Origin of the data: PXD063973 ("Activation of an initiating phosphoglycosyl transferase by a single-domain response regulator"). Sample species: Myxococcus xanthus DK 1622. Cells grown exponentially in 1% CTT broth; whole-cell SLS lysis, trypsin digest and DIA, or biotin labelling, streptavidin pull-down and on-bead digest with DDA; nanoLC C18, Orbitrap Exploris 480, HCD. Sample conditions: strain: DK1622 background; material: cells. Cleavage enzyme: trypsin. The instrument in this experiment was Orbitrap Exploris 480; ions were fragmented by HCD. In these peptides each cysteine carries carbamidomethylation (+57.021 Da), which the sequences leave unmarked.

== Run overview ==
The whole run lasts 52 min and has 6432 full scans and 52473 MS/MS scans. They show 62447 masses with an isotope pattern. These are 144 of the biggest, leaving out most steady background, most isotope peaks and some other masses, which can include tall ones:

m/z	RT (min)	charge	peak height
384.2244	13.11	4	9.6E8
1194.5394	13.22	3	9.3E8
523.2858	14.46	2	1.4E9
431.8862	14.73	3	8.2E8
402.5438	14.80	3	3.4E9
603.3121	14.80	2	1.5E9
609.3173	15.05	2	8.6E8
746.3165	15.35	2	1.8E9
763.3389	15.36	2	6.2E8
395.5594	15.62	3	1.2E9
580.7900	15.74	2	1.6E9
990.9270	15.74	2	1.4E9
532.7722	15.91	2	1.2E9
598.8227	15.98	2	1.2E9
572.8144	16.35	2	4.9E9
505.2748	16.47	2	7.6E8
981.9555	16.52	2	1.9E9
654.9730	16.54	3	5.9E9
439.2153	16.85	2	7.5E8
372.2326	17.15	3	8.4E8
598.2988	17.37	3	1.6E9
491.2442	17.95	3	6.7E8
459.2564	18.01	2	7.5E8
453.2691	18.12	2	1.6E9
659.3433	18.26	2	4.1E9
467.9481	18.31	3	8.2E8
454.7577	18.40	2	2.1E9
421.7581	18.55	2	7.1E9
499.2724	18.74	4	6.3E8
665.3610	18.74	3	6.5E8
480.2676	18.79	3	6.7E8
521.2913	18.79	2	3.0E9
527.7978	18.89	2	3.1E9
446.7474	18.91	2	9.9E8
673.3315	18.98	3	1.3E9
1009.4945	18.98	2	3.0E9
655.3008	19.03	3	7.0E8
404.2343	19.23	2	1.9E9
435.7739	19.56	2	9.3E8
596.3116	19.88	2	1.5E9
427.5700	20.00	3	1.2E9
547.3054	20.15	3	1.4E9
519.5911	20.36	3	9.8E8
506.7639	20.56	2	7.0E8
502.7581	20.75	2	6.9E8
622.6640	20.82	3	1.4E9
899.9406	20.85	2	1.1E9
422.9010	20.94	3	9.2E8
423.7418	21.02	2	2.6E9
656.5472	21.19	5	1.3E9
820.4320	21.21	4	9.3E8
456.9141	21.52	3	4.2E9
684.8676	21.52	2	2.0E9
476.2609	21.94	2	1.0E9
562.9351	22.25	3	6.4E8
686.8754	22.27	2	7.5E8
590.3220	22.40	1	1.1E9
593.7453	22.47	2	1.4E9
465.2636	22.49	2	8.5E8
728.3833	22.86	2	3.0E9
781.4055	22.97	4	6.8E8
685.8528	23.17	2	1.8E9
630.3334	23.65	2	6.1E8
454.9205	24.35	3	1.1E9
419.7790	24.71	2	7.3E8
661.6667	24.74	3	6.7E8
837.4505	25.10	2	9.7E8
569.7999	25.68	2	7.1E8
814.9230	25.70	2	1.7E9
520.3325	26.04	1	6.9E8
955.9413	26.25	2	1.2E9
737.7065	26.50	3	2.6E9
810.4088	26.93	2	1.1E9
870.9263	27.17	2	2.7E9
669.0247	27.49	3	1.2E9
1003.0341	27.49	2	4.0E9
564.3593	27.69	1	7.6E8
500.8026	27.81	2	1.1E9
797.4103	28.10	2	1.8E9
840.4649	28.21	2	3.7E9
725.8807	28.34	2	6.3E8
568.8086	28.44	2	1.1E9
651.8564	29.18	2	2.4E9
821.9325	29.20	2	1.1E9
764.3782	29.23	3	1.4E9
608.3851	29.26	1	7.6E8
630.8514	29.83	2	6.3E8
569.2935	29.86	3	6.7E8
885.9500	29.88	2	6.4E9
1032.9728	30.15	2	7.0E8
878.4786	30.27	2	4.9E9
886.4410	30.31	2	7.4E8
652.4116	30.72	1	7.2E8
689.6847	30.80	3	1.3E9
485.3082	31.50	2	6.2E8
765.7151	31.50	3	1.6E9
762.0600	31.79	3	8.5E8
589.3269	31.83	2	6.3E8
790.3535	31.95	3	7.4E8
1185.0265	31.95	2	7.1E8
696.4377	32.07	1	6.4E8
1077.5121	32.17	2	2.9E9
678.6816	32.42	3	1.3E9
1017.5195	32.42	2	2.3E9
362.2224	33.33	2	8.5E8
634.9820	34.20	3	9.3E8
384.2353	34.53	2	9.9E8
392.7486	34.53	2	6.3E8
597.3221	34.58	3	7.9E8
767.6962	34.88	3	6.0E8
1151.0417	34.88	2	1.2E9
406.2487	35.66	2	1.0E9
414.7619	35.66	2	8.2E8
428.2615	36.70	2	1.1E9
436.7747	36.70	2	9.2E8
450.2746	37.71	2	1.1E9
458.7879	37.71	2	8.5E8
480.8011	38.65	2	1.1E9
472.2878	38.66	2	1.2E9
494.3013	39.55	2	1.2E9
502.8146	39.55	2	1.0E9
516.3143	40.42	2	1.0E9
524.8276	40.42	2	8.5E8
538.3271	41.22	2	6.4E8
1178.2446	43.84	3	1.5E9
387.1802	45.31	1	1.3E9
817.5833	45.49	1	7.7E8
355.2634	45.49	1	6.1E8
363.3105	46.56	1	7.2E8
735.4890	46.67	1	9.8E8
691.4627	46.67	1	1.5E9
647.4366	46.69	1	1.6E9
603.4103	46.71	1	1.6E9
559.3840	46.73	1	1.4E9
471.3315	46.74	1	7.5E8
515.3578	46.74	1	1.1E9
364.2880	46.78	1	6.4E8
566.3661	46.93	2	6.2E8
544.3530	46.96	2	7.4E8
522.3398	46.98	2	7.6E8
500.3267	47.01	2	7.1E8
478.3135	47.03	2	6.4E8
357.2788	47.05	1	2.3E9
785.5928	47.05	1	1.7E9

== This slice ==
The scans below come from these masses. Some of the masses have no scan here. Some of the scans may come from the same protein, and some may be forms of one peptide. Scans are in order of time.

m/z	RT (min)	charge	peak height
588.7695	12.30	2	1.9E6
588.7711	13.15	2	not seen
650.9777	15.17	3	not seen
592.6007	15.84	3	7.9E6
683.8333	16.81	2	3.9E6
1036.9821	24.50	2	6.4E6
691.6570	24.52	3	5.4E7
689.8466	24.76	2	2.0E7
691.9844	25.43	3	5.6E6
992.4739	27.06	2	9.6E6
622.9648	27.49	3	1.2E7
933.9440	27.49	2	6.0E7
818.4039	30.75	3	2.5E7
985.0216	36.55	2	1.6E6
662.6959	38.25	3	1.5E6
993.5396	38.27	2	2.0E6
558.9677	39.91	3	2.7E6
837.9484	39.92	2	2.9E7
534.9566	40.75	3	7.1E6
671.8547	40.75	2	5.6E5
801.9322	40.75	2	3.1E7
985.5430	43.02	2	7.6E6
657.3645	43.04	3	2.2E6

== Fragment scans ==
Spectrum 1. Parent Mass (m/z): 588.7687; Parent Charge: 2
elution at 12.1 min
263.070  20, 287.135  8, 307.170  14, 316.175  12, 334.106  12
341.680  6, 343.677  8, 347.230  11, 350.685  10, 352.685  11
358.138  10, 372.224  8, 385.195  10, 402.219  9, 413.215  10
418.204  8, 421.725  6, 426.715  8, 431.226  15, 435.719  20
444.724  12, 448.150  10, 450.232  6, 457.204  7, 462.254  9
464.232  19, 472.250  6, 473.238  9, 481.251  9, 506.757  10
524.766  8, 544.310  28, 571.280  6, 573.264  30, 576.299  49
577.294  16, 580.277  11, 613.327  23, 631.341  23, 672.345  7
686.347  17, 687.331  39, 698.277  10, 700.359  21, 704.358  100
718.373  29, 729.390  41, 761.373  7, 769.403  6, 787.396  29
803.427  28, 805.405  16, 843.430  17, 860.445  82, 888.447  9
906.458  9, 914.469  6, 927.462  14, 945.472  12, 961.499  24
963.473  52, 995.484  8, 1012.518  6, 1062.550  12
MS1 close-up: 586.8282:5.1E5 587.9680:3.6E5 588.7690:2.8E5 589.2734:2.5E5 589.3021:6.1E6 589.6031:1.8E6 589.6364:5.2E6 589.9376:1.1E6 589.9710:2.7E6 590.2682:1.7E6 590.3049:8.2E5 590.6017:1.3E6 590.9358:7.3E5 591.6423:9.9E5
Candidate: M[+15.9949]DANPTLGEGR
Estimated probability: 90%
Protein: carbonic anhydrase (cynT, Q1D328)
Fragment matches: 263.070 b2 | 334.106 b3 | 413.215 y8-H2O++ | 418.204 y4 | 448.150 b4 | 729.390 y7 | 843.430 y8 | 914.469 y9
Likely co-fragmented peptide: KGSGTLSSSTGVQNDVTK, 3+, precursor 589.30. Ions: 347.230 y3 | 431.226 b5 | 462.254 y4 | 544.310 b6 | 576.299 y5 | 631.341 b7 | 704.358 y6 | 718.373 b8 | 803.427 y7 | 805.405 b9 | 860.445 y8 | 906.458 b10 | 961.499 y9 | 963.473 b11 | 1062.550 b12

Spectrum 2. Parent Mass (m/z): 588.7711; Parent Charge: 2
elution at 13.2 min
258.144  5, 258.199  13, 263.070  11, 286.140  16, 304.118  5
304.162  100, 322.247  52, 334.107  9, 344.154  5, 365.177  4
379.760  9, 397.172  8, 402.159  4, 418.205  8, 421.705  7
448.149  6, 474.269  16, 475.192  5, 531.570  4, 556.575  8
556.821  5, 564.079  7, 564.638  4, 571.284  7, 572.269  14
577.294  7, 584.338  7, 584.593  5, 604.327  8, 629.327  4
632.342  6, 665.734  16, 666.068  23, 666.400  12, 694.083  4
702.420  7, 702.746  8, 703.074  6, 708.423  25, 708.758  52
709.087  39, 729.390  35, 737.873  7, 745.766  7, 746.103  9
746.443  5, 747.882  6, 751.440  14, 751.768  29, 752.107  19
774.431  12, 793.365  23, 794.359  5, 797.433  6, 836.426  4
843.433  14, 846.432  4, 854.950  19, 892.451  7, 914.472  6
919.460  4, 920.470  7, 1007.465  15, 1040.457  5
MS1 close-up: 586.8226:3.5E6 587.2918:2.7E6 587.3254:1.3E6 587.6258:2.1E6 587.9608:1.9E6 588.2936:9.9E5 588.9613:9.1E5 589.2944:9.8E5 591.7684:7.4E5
Same precursor as scan 1. Recurring here: that scan's b2, b3, b4, y4, y7, y8 and y9.
Candidate: M[+15.9949]DANPTLGEGR
Estimated probability: 90%
Protein: carbonic anhydrase (cynT, Q1D328)
Fragment matches: 263.070 b2 | 334.107 b3 | 344.154 y3-NH3 | 418.205 y4 | 448.149 b4 | 632.342 y6 | 729.390 y7 | 843.433 y8 | 914.472 y9
Likely co-fragmented peptide: AVDVSEATTER, 2+, precursor 589.29. Ions: 286.140 b3 | 304.162 y2 | 577.294 y5 | 793.365 y7 | 1007.465 y9

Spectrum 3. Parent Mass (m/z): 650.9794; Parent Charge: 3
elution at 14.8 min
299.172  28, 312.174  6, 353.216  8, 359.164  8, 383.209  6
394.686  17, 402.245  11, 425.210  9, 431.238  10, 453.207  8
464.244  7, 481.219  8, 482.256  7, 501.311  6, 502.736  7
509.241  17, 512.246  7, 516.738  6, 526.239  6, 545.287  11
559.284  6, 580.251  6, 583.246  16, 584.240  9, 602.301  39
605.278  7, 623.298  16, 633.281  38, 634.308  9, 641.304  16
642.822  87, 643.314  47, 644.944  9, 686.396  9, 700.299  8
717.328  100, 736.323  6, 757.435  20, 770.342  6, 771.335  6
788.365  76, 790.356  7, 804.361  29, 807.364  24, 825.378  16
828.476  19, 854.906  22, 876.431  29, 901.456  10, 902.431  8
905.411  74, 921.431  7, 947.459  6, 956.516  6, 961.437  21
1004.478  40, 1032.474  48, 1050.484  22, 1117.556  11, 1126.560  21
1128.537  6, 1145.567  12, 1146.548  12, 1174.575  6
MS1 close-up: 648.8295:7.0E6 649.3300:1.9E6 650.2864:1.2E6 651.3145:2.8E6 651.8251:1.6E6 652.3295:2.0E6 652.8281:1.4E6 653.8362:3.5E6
Candidate: ELGTDTHAPGALAN[+0.9840]GNGAQR
Estimated probability: 90%
Protein: carbonic anhydrase (cynT, Q1D328)
Fragment matches: 359.164 y7++ | 394.686 y8++ | 431.238 y4 | 481.219 b10-H2O++ | 516.738 b11-H2O++ | 545.287 y5 | 602.301 y6 | 700.299 y7-NH3 | 717.328 y7 | 736.323 b7-H2O | 771.335 y8-NH3 | 788.365 y8 | 807.364 b8-H2O | 825.378 b8 | 854.906 y18++ | 901.456 y9 | 902.431 y19-H2O++ | 961.437 b10-H2O | 1032.474 b11-H2O | 1050.484 b11 | 1126.560 y12 | 1145.567 b12-H2O

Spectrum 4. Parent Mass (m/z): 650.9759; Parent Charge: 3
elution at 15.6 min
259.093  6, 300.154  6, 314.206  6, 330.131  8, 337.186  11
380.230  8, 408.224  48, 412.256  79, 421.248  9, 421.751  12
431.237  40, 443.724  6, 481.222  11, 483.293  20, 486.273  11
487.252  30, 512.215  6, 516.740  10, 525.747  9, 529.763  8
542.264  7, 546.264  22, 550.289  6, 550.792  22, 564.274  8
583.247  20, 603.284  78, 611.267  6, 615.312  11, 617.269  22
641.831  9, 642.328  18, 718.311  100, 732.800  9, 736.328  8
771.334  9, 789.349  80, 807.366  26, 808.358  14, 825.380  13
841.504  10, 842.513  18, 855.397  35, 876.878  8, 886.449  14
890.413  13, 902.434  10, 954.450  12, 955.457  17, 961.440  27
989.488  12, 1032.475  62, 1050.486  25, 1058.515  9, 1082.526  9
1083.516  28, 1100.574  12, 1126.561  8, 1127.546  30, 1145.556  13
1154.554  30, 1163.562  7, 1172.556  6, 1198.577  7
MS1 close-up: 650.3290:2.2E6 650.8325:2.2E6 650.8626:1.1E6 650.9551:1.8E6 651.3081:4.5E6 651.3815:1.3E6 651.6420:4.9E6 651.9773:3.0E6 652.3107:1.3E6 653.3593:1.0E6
The same precursor as scan 3. A modification may sit on another residue here, which would move the fragments between the two sites. Shared peaks include that scan's b8, b11, y4 and y12.
Candidate: ELGTDTHAPGALANGN[+0.9840]GAQR
Estimated probability: 90%
Protein: carbonic anhydrase (cynT, Q1D328)
Fragment matches: 300.154 b3 | 431.237 y4 | 481.222 b10-H2O++ | 516.740 b11-H2O++ | 525.747 b11++ | 546.264 y5 | 603.284 y6 | 736.328 b7-H2O | 771.334 y8-NH3 | 807.366 b8-H2O | 825.380 b8 | 902.434 y19-H2O++ | 955.457 y10-NH3 | 961.440 b10-H2O | 1032.475 b11-H2O | 1050.486 b11 | 1126.561 y12 | 1145.556 b12-H2O | 1163.562 b12

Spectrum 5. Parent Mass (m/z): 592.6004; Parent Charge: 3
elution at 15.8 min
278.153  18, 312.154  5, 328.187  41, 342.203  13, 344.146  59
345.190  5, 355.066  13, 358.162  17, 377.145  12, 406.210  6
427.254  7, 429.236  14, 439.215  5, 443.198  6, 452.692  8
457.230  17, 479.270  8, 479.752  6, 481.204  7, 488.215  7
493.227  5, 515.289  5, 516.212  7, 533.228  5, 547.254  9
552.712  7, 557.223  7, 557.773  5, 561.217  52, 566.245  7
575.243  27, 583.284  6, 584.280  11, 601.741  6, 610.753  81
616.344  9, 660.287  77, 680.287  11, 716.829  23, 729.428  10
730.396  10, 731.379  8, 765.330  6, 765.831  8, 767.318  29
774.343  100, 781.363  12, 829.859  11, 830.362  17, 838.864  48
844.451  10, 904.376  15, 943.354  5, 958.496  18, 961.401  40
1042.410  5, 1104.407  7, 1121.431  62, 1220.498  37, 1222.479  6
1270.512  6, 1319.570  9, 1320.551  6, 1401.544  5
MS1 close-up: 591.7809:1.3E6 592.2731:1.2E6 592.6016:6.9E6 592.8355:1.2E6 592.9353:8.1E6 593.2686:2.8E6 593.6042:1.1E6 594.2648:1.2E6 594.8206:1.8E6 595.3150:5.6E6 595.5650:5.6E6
Candidate: VEDIVVCGHSNCGAMK
Estimated probability: 99%
Protein: carbonic anhydrase (cynT, Q1D328)
Fragment matches: 278.153 y2 | 328.187 internal DIV | 344.146 b3 | 358.162 internal EDI | 406.210 y4 | 427.254 internal DIVV | 429.236 a4 | 439.215 b4-H2O | 452.692 y8++ | 457.230 b4 | 481.204 y9++ | 561.217 y10++ | 566.245 y5 | 601.741 y11-H2O++ | 610.753 y11++ | 660.287 y12++ | 680.287 y6 | 716.829 y13++ | 765.330 y14-H2O++ | 765.831 y14-NH3++ | 767.318 y7 | 774.343 y14++ | 829.859 y15-H2O++ | 830.362 y15-H2O++ 13C | 838.864 y15++ | 904.376 y8 | 961.401 y9 | 1104.407 y10-NH3 | 1121.431 y10 | 1220.498 y11 | 1319.570 y12

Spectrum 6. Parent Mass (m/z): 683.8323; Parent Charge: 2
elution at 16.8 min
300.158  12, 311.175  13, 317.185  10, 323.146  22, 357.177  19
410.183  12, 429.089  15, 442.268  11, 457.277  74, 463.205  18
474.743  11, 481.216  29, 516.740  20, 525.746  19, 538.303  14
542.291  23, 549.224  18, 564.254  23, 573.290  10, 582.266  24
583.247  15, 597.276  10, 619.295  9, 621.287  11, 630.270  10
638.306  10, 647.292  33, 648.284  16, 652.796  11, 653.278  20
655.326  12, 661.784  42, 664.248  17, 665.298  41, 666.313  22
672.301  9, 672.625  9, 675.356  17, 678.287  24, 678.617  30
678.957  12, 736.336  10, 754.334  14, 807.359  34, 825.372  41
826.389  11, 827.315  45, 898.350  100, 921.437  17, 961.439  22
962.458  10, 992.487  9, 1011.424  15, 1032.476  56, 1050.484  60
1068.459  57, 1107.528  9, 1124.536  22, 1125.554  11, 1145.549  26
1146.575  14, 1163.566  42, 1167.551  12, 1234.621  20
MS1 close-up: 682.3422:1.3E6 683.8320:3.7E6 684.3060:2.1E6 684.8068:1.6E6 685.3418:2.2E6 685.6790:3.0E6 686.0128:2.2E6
Relative to scan 4, the neutral mass is about 584.26 Da lighter. The peaks in common include that scan's b3, b8, b11, b11++ and b12.
Candidate: ELGTDTHAPGALAN
Estimated probability: 98%
Protein: carbonic anhydrase (cynT, Q1D328)
Fragment matches: 300.158 b3 | 317.185 y3 | 481.216 b10-H2O++ | 516.740 b11-H2O++ | 525.746 b11++ | 542.291 y6 | 573.290 b12-H2O++ | 736.336 b7-H2O | 754.334 b7 | 807.359 b8-H2O | 825.372 b8 | 961.439 b10-H2O | 1032.476 b11-H2O | 1050.484 b11 | 1124.536 y12 | 1145.549 b12-H2O | 1163.566 b12 | 1234.621 b13

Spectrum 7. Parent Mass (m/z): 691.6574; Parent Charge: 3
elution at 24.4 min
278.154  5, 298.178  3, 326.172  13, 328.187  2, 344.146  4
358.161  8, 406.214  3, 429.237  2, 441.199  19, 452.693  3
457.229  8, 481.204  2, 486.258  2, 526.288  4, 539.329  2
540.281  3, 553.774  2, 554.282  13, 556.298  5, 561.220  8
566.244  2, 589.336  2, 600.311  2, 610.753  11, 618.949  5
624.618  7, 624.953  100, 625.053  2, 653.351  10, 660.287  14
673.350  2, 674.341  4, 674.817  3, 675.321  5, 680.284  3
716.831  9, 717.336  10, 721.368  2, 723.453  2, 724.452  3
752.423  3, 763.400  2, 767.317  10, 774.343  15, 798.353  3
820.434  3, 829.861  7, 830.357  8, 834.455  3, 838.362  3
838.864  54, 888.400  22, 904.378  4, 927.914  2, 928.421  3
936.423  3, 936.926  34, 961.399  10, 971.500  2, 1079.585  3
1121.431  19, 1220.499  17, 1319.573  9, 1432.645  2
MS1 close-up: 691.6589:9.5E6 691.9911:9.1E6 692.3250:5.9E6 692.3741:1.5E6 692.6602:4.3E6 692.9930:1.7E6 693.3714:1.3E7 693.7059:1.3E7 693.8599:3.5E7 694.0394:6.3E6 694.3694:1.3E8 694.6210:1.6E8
Compared with scan 5, the neutral mass is about 297.17 Da heavier. The peaks in common include that scan's y10++, y11, y11++, y12, y12++, y13++, y14++ and y15++.
Candidate: SLPVEDIVVCGHSNCGAMK
Estimated probability: 99%
Protein: carbonic anhydrase (cynT, Q1D328)
Fragment matches: 278.154 y2 | 298.178 b3 | 326.172 internal PVE | 328.187 internal DIV | 344.146 internal VED | 358.161 internal EDI | 406.214 y4 | 441.199 internal PVED | 452.693 y8++ | 457.229 internal VEDI | 481.204 y9++ | 526.288 b5 | 554.282 internal PVEDI | 561.220 y10++ | 566.244 y5 | 610.753 y11++ | 624.953 y17+++ | 653.351 internal PVEDIV | 660.287 y12++ | 680.284 y6 | 716.831 y13++ | 717.336 y13++ 13C | 767.317 y7 | 774.343 y14++ | 829.861 y15-H2O++ | 830.357 y15-NH3++ | 838.864 y15++ | 888.400 y16++ | 904.378 y8 | 927.914 y17-H2O++ | 928.421 y17-NH3++ | 936.926 y17++ | 961.399 y9 | 1121.431 y10 | 1220.499 y11 | 1319.573 y12 | 1432.645 y13

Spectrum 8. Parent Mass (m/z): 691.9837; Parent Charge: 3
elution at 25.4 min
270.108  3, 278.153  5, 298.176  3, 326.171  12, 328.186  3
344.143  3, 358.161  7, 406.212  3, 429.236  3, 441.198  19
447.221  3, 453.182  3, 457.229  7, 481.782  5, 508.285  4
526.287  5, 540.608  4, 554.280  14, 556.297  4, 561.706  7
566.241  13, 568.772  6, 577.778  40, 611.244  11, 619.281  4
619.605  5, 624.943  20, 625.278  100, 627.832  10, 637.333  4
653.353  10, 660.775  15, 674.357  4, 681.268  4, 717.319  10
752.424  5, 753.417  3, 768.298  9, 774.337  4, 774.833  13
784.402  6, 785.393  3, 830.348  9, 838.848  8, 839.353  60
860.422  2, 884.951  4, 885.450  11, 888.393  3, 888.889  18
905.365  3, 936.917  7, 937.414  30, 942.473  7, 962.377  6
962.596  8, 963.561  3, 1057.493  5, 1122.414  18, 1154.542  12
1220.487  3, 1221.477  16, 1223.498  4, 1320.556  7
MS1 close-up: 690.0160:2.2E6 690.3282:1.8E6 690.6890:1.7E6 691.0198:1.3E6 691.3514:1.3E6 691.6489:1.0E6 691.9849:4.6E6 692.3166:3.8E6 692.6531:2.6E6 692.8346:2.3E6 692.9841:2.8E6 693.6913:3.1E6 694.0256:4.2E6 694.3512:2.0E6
Relative to scan 7, the neutral mass is about 0.98 Da heavier. Shared peaks include that scan's b3, b5, y2, y4 and y5. Shifted by that mass, divided by the ion's charge: scan 7's y6 to 681.268, y7 to 768.298, y8 to 905.365, y8++ to 453.182, y9 to 962.377.
Candidate: SLPVEDIVVCGHSN[+0.9840]CGAMK
Estimated probability: 99%
Protein: carbonic anhydrase (cynT, Q1D328)
Fragment matches: 278.153 y2 | 298.176 b3 | 326.171 internal PVE | 328.186 internal DIV | 344.143 internal VED | 358.161 internal EDI | 406.212 y4 | 441.198 internal PVED | 453.182 y8++ | 457.229 internal VEDI | 526.287 b5 | 554.280 internal PVEDI | 561.706 y10++ | 566.241 y5 | 611.244 y11++ | 625.278 y17+++ | 653.353 internal PVEDIV | 660.775 y12++ | 681.268 y6 | 717.319 y13++ | 768.298 y7 | 774.833 y14++ | 830.348 y15-H2O++ | 839.353 y15++ | 888.889 y16++ | 905.365 y8 | 937.414 y17++ | 962.377 y9 | 1122.414 y10 | 1221.477 y11 | 1320.556 y12

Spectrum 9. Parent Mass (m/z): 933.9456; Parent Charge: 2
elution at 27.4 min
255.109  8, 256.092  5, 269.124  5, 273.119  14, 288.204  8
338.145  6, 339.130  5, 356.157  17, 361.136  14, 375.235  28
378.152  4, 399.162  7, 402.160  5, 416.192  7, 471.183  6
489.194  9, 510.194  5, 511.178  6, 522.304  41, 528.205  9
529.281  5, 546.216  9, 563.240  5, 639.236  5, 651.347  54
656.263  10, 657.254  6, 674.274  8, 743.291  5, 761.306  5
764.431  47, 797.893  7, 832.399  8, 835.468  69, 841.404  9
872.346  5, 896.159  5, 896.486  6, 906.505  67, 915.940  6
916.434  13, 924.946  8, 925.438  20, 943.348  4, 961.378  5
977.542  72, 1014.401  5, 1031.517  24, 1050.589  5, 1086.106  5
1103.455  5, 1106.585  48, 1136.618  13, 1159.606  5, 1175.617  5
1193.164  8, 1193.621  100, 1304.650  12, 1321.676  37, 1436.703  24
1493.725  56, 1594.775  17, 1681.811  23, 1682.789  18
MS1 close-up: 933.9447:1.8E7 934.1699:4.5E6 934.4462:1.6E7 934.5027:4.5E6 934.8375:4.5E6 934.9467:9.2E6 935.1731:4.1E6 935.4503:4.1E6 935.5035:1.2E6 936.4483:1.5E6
Candidate: GQSTGDQSEAAALEFSLR
Estimated probability: 99%
Protein: carbonic anhydrase (cynT, Q1D328)
Fragment matches: 255.109 b3-H2O | 256.092 b3-NH3 | 273.119 b3 | 288.204 y2 | 356.157 b4-H2O | 361.136 internal STGD | 375.235 y3 | 402.160 internal TGDQ | 522.304 y4 | 528.205 b6-H2O | 546.216 b6 | 651.347 y5 | 656.263 b7-H2O | 657.254 b7-NH3 | 674.274 b7 | 743.291 b8-H2O | 761.306 b8 | 764.431 y6 | 797.893 y15++ | 832.399 y16-H2O++ | 835.468 y7 | 841.404 y16++ | 872.346 b9-H2O | 906.505 y8 | 924.946 precursor-H2O++ | 925.438 precursor-NH3++ | 961.378 b10 | 977.542 y9 | 1103.455 b12 | 1106.585 y10 | 1175.617 y11-H2O | 1193.621 y11 | 1304.650 y12-NH3 | 1321.676 y12 | 1436.703 y13 | 1493.725 y14 | 1594.775 y15 | 1681.811 y16
Likely co-fragmented peptide: NPGFITATIDGKEVVVKPGTNMIEAAK, 3+, precursor 934.17. Ions: 269.124 b3 | 416.192 b4 | 529.281 b5 | 1031.517 y10

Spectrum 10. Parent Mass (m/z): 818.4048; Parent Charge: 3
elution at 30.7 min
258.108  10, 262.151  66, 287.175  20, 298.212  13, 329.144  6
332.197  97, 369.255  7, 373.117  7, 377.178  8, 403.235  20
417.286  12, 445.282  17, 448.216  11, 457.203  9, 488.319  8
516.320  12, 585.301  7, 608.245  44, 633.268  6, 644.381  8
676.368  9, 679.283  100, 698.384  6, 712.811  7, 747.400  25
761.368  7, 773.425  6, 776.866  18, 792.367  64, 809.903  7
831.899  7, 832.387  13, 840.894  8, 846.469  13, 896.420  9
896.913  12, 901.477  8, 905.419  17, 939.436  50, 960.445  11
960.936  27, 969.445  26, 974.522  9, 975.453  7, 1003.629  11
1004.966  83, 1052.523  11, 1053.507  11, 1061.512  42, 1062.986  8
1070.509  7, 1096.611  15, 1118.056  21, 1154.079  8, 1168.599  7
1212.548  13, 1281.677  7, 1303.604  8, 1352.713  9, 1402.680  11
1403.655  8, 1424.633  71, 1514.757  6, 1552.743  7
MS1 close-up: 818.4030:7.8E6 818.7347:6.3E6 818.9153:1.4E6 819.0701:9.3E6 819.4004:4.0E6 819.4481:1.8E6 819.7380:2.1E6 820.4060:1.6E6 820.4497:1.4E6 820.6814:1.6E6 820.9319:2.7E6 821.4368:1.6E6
Candidate: FALLAQEQKPDCLFIACADSR
Estimated probability: 99%
Protein: carbonic anhydrase (cynT, Q1D328)
Fragment matches: 258.108 internal QE | 262.151 y2 | 298.212 internal ALL | 329.144 internal AQE | 332.197 b3 | 373.117 internal PDC | 377.178 y3 | 417.286 a4 | 445.282 b4 | 448.216 y4 | 457.203 internal AQEQ | 516.320 b5 | 608.245 y5 | 633.268 internal PDCLF | 644.381 b6 | 679.283 y6 | 712.811 y12++ | 773.425 b7 | 776.866 y13++ | 792.367 y7 | 831.899 y14-H2O++ | 832.387 y14-NH3++ | 840.894 y14++ | 896.420 y15-H2O++ | 896.913 y15-NH3++ | 901.477 b8 | 905.419 y15++ | 939.436 y8 | 960.445 y16-H2O++ | 960.936 y16-NH3++ | 969.445 y16++ | 1004.966 y17++ | 1052.523 y9 | 1061.512 y18++ | 1118.056 y19++ | 1212.548 y10 | 1424.633 y12 | 1514.757 b13 | 1552.743 y13

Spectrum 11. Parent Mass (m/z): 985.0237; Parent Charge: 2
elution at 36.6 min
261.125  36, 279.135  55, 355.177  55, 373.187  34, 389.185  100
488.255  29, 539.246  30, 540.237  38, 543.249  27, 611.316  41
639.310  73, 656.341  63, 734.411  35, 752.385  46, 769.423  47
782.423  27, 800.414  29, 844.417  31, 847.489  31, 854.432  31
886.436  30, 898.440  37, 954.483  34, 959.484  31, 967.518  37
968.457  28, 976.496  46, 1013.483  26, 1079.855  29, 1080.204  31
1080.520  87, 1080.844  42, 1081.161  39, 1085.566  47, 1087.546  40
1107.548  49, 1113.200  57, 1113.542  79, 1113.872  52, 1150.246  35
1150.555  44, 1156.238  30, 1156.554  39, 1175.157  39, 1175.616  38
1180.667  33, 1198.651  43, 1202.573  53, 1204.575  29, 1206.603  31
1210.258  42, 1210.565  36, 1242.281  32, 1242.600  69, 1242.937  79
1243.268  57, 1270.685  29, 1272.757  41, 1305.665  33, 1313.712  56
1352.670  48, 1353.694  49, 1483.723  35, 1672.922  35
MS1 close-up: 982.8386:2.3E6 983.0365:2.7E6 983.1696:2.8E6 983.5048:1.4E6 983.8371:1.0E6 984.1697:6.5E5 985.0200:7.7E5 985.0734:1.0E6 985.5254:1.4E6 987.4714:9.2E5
Candidate: LSQNNVLLQLEHISTYP
Estimated probability: 90%
Protein: carbonic anhydrase (cynT, Q1D328)
Fragment matches: 261.125 y2-H2O | 279.135 y2 | 639.310 b6-NH3 | 656.341 b6 | 769.423 b7 | 959.484 y8 | 1087.546 y9 | 1313.712 y11 | 1672.922 b15-H2O

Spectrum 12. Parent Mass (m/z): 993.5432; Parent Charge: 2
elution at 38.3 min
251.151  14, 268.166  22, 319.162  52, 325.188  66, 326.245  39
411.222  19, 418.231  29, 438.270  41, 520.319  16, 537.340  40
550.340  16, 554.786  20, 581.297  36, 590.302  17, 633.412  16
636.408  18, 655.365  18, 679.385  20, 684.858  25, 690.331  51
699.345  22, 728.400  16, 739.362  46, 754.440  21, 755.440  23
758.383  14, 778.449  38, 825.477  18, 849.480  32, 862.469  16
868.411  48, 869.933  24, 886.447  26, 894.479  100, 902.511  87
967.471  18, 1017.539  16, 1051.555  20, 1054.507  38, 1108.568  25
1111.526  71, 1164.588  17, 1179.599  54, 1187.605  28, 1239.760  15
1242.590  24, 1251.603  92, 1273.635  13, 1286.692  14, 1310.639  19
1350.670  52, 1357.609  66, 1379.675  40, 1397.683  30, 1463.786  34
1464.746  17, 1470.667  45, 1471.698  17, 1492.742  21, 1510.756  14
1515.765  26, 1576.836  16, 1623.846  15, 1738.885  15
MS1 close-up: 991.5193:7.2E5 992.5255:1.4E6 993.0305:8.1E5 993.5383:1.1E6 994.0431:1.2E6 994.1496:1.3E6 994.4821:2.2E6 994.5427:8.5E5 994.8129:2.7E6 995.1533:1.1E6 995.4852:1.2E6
Candidate: VVPNLLVSM[+15.9949]DPGDLFVVR
Estimated probability: 99%
Protein: carbonic anhydrase (cynT, Q1D328)
Fragment matches: 325.188 internal PNL | 326.245 internal LLV | 438.270 internal PNLL | 520.319 y4 | 537.340 internal PNLLV | 633.412 y5 | 636.408 b6 | 862.469 y16-CH4SO++ | 894.479 y16++ | 902.511 y8 | 1017.539 y9 | 1164.588 y10 | 1187.605 y11-CH4SO | 1251.603 y11 | 1350.670 y12 | 1576.836 y14

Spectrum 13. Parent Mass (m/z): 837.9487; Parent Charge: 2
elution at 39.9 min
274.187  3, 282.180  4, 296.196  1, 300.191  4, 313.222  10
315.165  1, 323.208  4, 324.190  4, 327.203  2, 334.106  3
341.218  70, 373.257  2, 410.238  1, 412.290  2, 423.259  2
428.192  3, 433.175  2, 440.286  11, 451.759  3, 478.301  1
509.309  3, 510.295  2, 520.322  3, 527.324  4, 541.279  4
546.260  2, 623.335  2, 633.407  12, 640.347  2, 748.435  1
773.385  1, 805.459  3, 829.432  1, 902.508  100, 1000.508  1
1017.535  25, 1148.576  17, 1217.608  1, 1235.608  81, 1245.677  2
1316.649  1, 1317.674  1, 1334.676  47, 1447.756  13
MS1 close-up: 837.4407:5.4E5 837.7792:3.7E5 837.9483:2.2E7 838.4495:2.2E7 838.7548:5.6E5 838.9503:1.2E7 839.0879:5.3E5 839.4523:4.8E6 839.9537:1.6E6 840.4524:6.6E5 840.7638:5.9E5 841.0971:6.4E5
Relative to scan 12, this peptide measures about 311.19 Da lighter. Recurring here: that scan's y4, y5, y8 and y9.
Candidate: NLLVSMDPGDLFVVR
Estimated probability: 99%
Protein: carbonic anhydrase (cynT, Q1D328)
Fragment matches: 274.187 y2 | 282.180 internal LVS-H2O | 300.191 internal LVS | 313.222 a3 | 323.208 b3-H2O | 324.190 b3-NH3 | 334.106 internal SMD | 341.218 b3 | 373.257 y3 | 412.290 a4 | 423.259 b4-NH3 | 433.175 internal VSMD | 440.286 b4 | 451.759 y8++ | 509.309 b5-H2O | 510.295 b5-NH3 | 520.322 y4 | 633.407 y5 | 640.347 b6-H2O | 748.435 y6 | 773.385 b7 | 805.459 y7 | 829.432 precursor-NH3++ | 902.508 y8 | 1000.508 y9-NH3 | 1017.535 y9 | 1148.576 y10 | 1235.608 y11 | 1334.676 y12 | 1447.756 y13

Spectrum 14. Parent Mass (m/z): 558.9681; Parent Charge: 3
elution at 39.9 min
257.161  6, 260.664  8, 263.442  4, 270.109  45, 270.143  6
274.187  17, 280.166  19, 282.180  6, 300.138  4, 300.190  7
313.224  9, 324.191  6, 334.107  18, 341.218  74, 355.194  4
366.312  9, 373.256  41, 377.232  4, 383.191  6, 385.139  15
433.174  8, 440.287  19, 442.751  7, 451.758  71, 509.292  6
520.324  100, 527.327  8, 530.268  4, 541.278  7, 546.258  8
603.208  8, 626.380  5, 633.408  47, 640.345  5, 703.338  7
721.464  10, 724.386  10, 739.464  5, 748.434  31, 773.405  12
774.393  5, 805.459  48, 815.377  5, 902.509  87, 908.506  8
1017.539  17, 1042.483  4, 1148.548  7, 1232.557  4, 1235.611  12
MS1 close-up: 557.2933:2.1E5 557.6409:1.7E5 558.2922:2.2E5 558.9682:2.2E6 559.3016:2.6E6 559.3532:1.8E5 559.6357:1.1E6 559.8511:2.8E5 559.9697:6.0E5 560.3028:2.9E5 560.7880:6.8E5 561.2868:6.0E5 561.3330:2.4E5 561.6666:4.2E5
The same neutral mass as scan 13, at another charge and at about the same time. Recurring here: scan 13's y4, y5, y6, y7, y8, y8++, y9 and y11.
Candidate: NLLVSMDPGDLFVVR
Estimated probability: 99%
Protein: carbonic anhydrase (cynT, Q1D328)
Fragment matches: 257.161 y2-NH3 | 260.664 y4++ | 270.109 internal DPG | 274.187 y2 | 282.180 internal LVS-H2O | 300.190 internal LVS | 313.224 a3 | 324.191 b3-NH3 | 334.107 internal SMD | 341.218 b3 | 373.256 y3 | 383.191 internal PGDL | 433.174 internal VSMD | 440.287 b4 | 442.751 y8-H2O++ | 451.758 y8++ | 520.324 y4 | 633.408 y5 | 640.345 b6-H2O | 724.386 y13++ | 748.434 y6 | 805.459 y7 | 902.509 y8 | 1017.539 y9 | 1042.483 b10 | 1235.611 y11

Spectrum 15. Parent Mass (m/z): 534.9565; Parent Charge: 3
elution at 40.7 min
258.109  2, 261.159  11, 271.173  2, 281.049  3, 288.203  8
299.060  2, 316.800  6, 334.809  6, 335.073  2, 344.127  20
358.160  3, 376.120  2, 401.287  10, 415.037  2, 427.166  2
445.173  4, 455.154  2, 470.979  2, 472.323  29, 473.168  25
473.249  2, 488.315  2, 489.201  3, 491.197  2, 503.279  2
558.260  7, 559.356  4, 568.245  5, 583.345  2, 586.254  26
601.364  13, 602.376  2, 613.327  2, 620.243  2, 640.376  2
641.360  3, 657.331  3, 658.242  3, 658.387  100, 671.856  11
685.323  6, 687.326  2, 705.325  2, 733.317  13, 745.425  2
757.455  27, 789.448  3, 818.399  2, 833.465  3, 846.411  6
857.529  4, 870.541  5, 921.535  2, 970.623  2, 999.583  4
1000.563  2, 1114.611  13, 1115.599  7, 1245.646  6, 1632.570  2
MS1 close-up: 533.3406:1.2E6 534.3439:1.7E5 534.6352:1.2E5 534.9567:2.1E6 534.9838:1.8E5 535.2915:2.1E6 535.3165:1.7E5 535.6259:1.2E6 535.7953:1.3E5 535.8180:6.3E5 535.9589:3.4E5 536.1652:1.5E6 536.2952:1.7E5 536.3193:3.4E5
Candidate: FIPMDELVGEALLR
Estimated probability: 99%
Protein: carbonic anhydrase (cynT, Q1D328)
Fragment matches: 258.109 internal GEA | 261.159 b2 | 271.173 y2-NH3 | 288.203 y2 | 344.127 internal PMD | 358.160 internal DEL | 401.287 y3 | 472.323 y4 | 473.168 internal PMDE | 489.201 internal MDEL | 586.254 internal PMDEL | 601.364 y5 | 640.376 y6-H2O | 641.360 y6-NH3 | 658.387 y6 | 671.856 y12++ | 685.323 internal PMDELV | 705.325 a6 | 733.317 b6 | 757.455 y7 | 846.411 b7 | 870.541 y8 | 999.583 y9 | 1114.611 y10 | 1245.646 y11

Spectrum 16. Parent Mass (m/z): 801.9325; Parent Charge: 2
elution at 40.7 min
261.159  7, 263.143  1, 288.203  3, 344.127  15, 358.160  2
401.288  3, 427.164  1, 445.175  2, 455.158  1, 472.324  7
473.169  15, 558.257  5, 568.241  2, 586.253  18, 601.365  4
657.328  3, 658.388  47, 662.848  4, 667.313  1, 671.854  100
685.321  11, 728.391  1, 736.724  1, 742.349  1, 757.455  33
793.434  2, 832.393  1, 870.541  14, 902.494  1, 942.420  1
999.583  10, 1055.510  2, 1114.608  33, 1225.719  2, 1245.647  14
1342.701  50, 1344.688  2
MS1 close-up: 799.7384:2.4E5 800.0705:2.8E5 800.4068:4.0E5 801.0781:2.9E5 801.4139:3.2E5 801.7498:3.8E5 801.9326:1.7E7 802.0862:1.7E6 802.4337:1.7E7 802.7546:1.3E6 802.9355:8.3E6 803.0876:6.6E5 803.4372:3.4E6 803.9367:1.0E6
Same neutral mass as scan 15, at another charge and at about the same time. Recurring here: that scan's y5, y6, y7, y8, y9, y10, y11 and y12++.
Candidate: FIPMDELVGEALLR
Estimated probability: 99%
Protein: carbonic anhydrase (cynT, Q1D328)
Fragment matches: 261.159 b2 | 288.203 y2 | 344.127 internal PMD | 358.160 internal DEL | 401.288 y3 | 472.324 y4 | 473.169 internal PMDE | 586.253 internal PMDEL | 601.365 y5 | 658.388 y6 | 662.848 y12-H2O++ | 671.854 y12++ | 685.321 internal PMDELV | 728.391 y13++ | 757.455 y7 | 870.541 y8 | 999.583 y9 | 1114.608 y10 | 1245.647 y11 | 1342.701 y12

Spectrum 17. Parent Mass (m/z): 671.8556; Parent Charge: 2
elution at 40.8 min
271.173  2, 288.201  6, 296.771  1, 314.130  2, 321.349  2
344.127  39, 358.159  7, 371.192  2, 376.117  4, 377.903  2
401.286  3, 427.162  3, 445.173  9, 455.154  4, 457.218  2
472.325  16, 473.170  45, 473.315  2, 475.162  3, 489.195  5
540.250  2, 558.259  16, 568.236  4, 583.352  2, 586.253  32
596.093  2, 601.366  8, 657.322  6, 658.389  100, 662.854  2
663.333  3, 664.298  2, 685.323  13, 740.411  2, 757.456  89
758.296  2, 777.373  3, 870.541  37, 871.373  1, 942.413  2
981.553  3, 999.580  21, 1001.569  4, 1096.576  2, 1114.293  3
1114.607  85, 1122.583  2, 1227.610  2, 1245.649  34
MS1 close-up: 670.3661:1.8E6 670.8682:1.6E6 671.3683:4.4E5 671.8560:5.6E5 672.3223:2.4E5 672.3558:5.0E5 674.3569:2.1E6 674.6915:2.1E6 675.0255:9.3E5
Compared with scan 15, this peptide measures about 260.15 Da lighter. The two peak together, so the shorter may have broken off the longer in the ion source. Shared peaks include scan 15's y4, y5, y6, y7, y8, y9, y10 and y11. Shifted by that mass: that scan's b6 to 473.170 (b4 here), b7 to 586.253 (b5 here).
Candidate: PMDELVGEALLR
Estimated probability: 99%
Protein: carbonic anhydrase (cynT, Q1D328)
Fragment matches: 271.173 y2-NH3 | 288.201 y2 | 344.127 b3 | 358.159 internal DEL | 371.192 internal GEAL | 376.117 internal MDE | 401.286 y3 | 445.173 a4 | 455.154 b4-H2O | 472.325 y4 | 473.170 b4 | 558.259 a5 | 583.352 y5-H2O | 586.253 b5 | 601.366 y5 | 657.322 a6 | 658.389 y6 | 662.854 precursor-H2O++ | 685.323 b6 | 757.456 y7 | 870.541 y8 | 999.580 y9 | 1114.607 y10 | 1245.649 y11

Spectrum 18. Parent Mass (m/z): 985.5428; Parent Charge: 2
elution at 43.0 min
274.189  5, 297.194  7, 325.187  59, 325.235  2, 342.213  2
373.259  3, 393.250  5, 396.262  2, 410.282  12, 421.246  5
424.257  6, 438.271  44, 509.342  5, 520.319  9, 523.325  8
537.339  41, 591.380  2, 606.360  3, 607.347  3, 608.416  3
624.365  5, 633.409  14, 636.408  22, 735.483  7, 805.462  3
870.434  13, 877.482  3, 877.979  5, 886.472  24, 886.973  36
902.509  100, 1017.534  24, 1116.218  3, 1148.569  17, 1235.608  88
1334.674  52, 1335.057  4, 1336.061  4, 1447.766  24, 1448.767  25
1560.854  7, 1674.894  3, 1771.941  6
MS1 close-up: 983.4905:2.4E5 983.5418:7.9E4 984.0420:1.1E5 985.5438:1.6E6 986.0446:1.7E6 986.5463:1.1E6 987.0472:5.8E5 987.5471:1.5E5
Against scan 12, this peptide measures about 16.00 Da lighter. Shared peaks include scan 12's b6, y4, y5, y8 and y9. Shifted by that mass, divided by the ion's charge: scan 12's y10 to 1148.569, y11 to 1235.608, y12 to 1334.674, y14 to 1560.854, y16++ to 886.472.
Candidate: VVPNLLVSMDPGDLFVVR
Estimated probability: 99%
Protein: carbonic anhydrase (cynT, Q1D328)
Fragment matches: 274.189 y2 | 325.187 internal PNL | 373.259 y3 | 424.257 internal VPNL | 438.271 internal PNLL | 520.319 y4 | 523.325 b5 | 537.339 internal PNLLV | 608.416 a6 | 633.409 y5 | 636.408 b6 | 735.483 b7 | 805.462 y7 | 877.482 y16-H2O++ | 877.979 y16-H2O++ 13C | 886.472 y16++ | 886.973 y16++ 13C | 902.509 y8 | 1017.534 y9 | 1148.569 y10 | 1235.608 y11 | 1334.674 y12 | 1447.766 y13 | 1448.767 y13 13C | 1560.854 y14 | 1674.894 y15 | 1771.941 y16

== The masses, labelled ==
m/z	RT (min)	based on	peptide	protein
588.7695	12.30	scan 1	M[+15.9949]DANPTLGEGR	cynT
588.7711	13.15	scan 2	M[+15.9949]DANPTLGEGR	cynT
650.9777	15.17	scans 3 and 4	ELGTDTHAPGALANGN[+0.9840]GAQR	cynT
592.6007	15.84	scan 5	VEDIVVCGHSNCGAMK	cynT
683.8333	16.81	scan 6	ELGTDTHAPGALAN	cynT
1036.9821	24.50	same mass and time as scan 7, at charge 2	SLPVEDIVVCGHSNCGAMK	cynT
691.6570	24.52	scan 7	SLPVEDIVVCGHSNCGAMK	cynT
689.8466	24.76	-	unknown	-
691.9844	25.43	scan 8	SLPVEDIVVCGHSN[+0.9840]CGAMK	cynT
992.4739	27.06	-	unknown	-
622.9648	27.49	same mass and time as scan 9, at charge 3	GQSTGDQSEAAALEFSLR	cynT
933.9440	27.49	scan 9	GQSTGDQSEAAALEFSLR	cynT
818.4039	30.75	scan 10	FALLAQEQKPDCLFIACADSR	cynT
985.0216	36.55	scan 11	LSQNNVLLQLEHISTYP	cynT
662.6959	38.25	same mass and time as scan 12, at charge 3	VVPNLLVSM[+15.9949]DPGDLFVVR	cynT
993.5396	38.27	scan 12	VVPNLLVSM[+15.9949]DPGDLFVVR	cynT
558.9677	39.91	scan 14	NLLVSMDPGDLFVVR	cynT
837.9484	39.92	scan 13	NLLVSMDPGDLFVVR	cynT
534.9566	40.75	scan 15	FIPMDELVGEALLR	cynT
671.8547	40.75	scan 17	PMDELVGEALLR	cynT
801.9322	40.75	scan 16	FIPMDELVGEALLR	cynT
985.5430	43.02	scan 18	VVPNLLVSMDPGDLFVVR	cynT
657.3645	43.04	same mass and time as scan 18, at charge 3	VVPNLLVSMDPGDLFVVR	cynT

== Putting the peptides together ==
- Scans 1, 2, 3, 4, 5, 6, 7, 8, 9, 10, 11, 12, 13, 14, 15, 16, 17 and 18: 12 peptides of carbonic anhydrase (cynT, Q1D328). These scans cover residues 23-61, 74-110, 138-148, 154-170 and 205-238 of its 246 residues.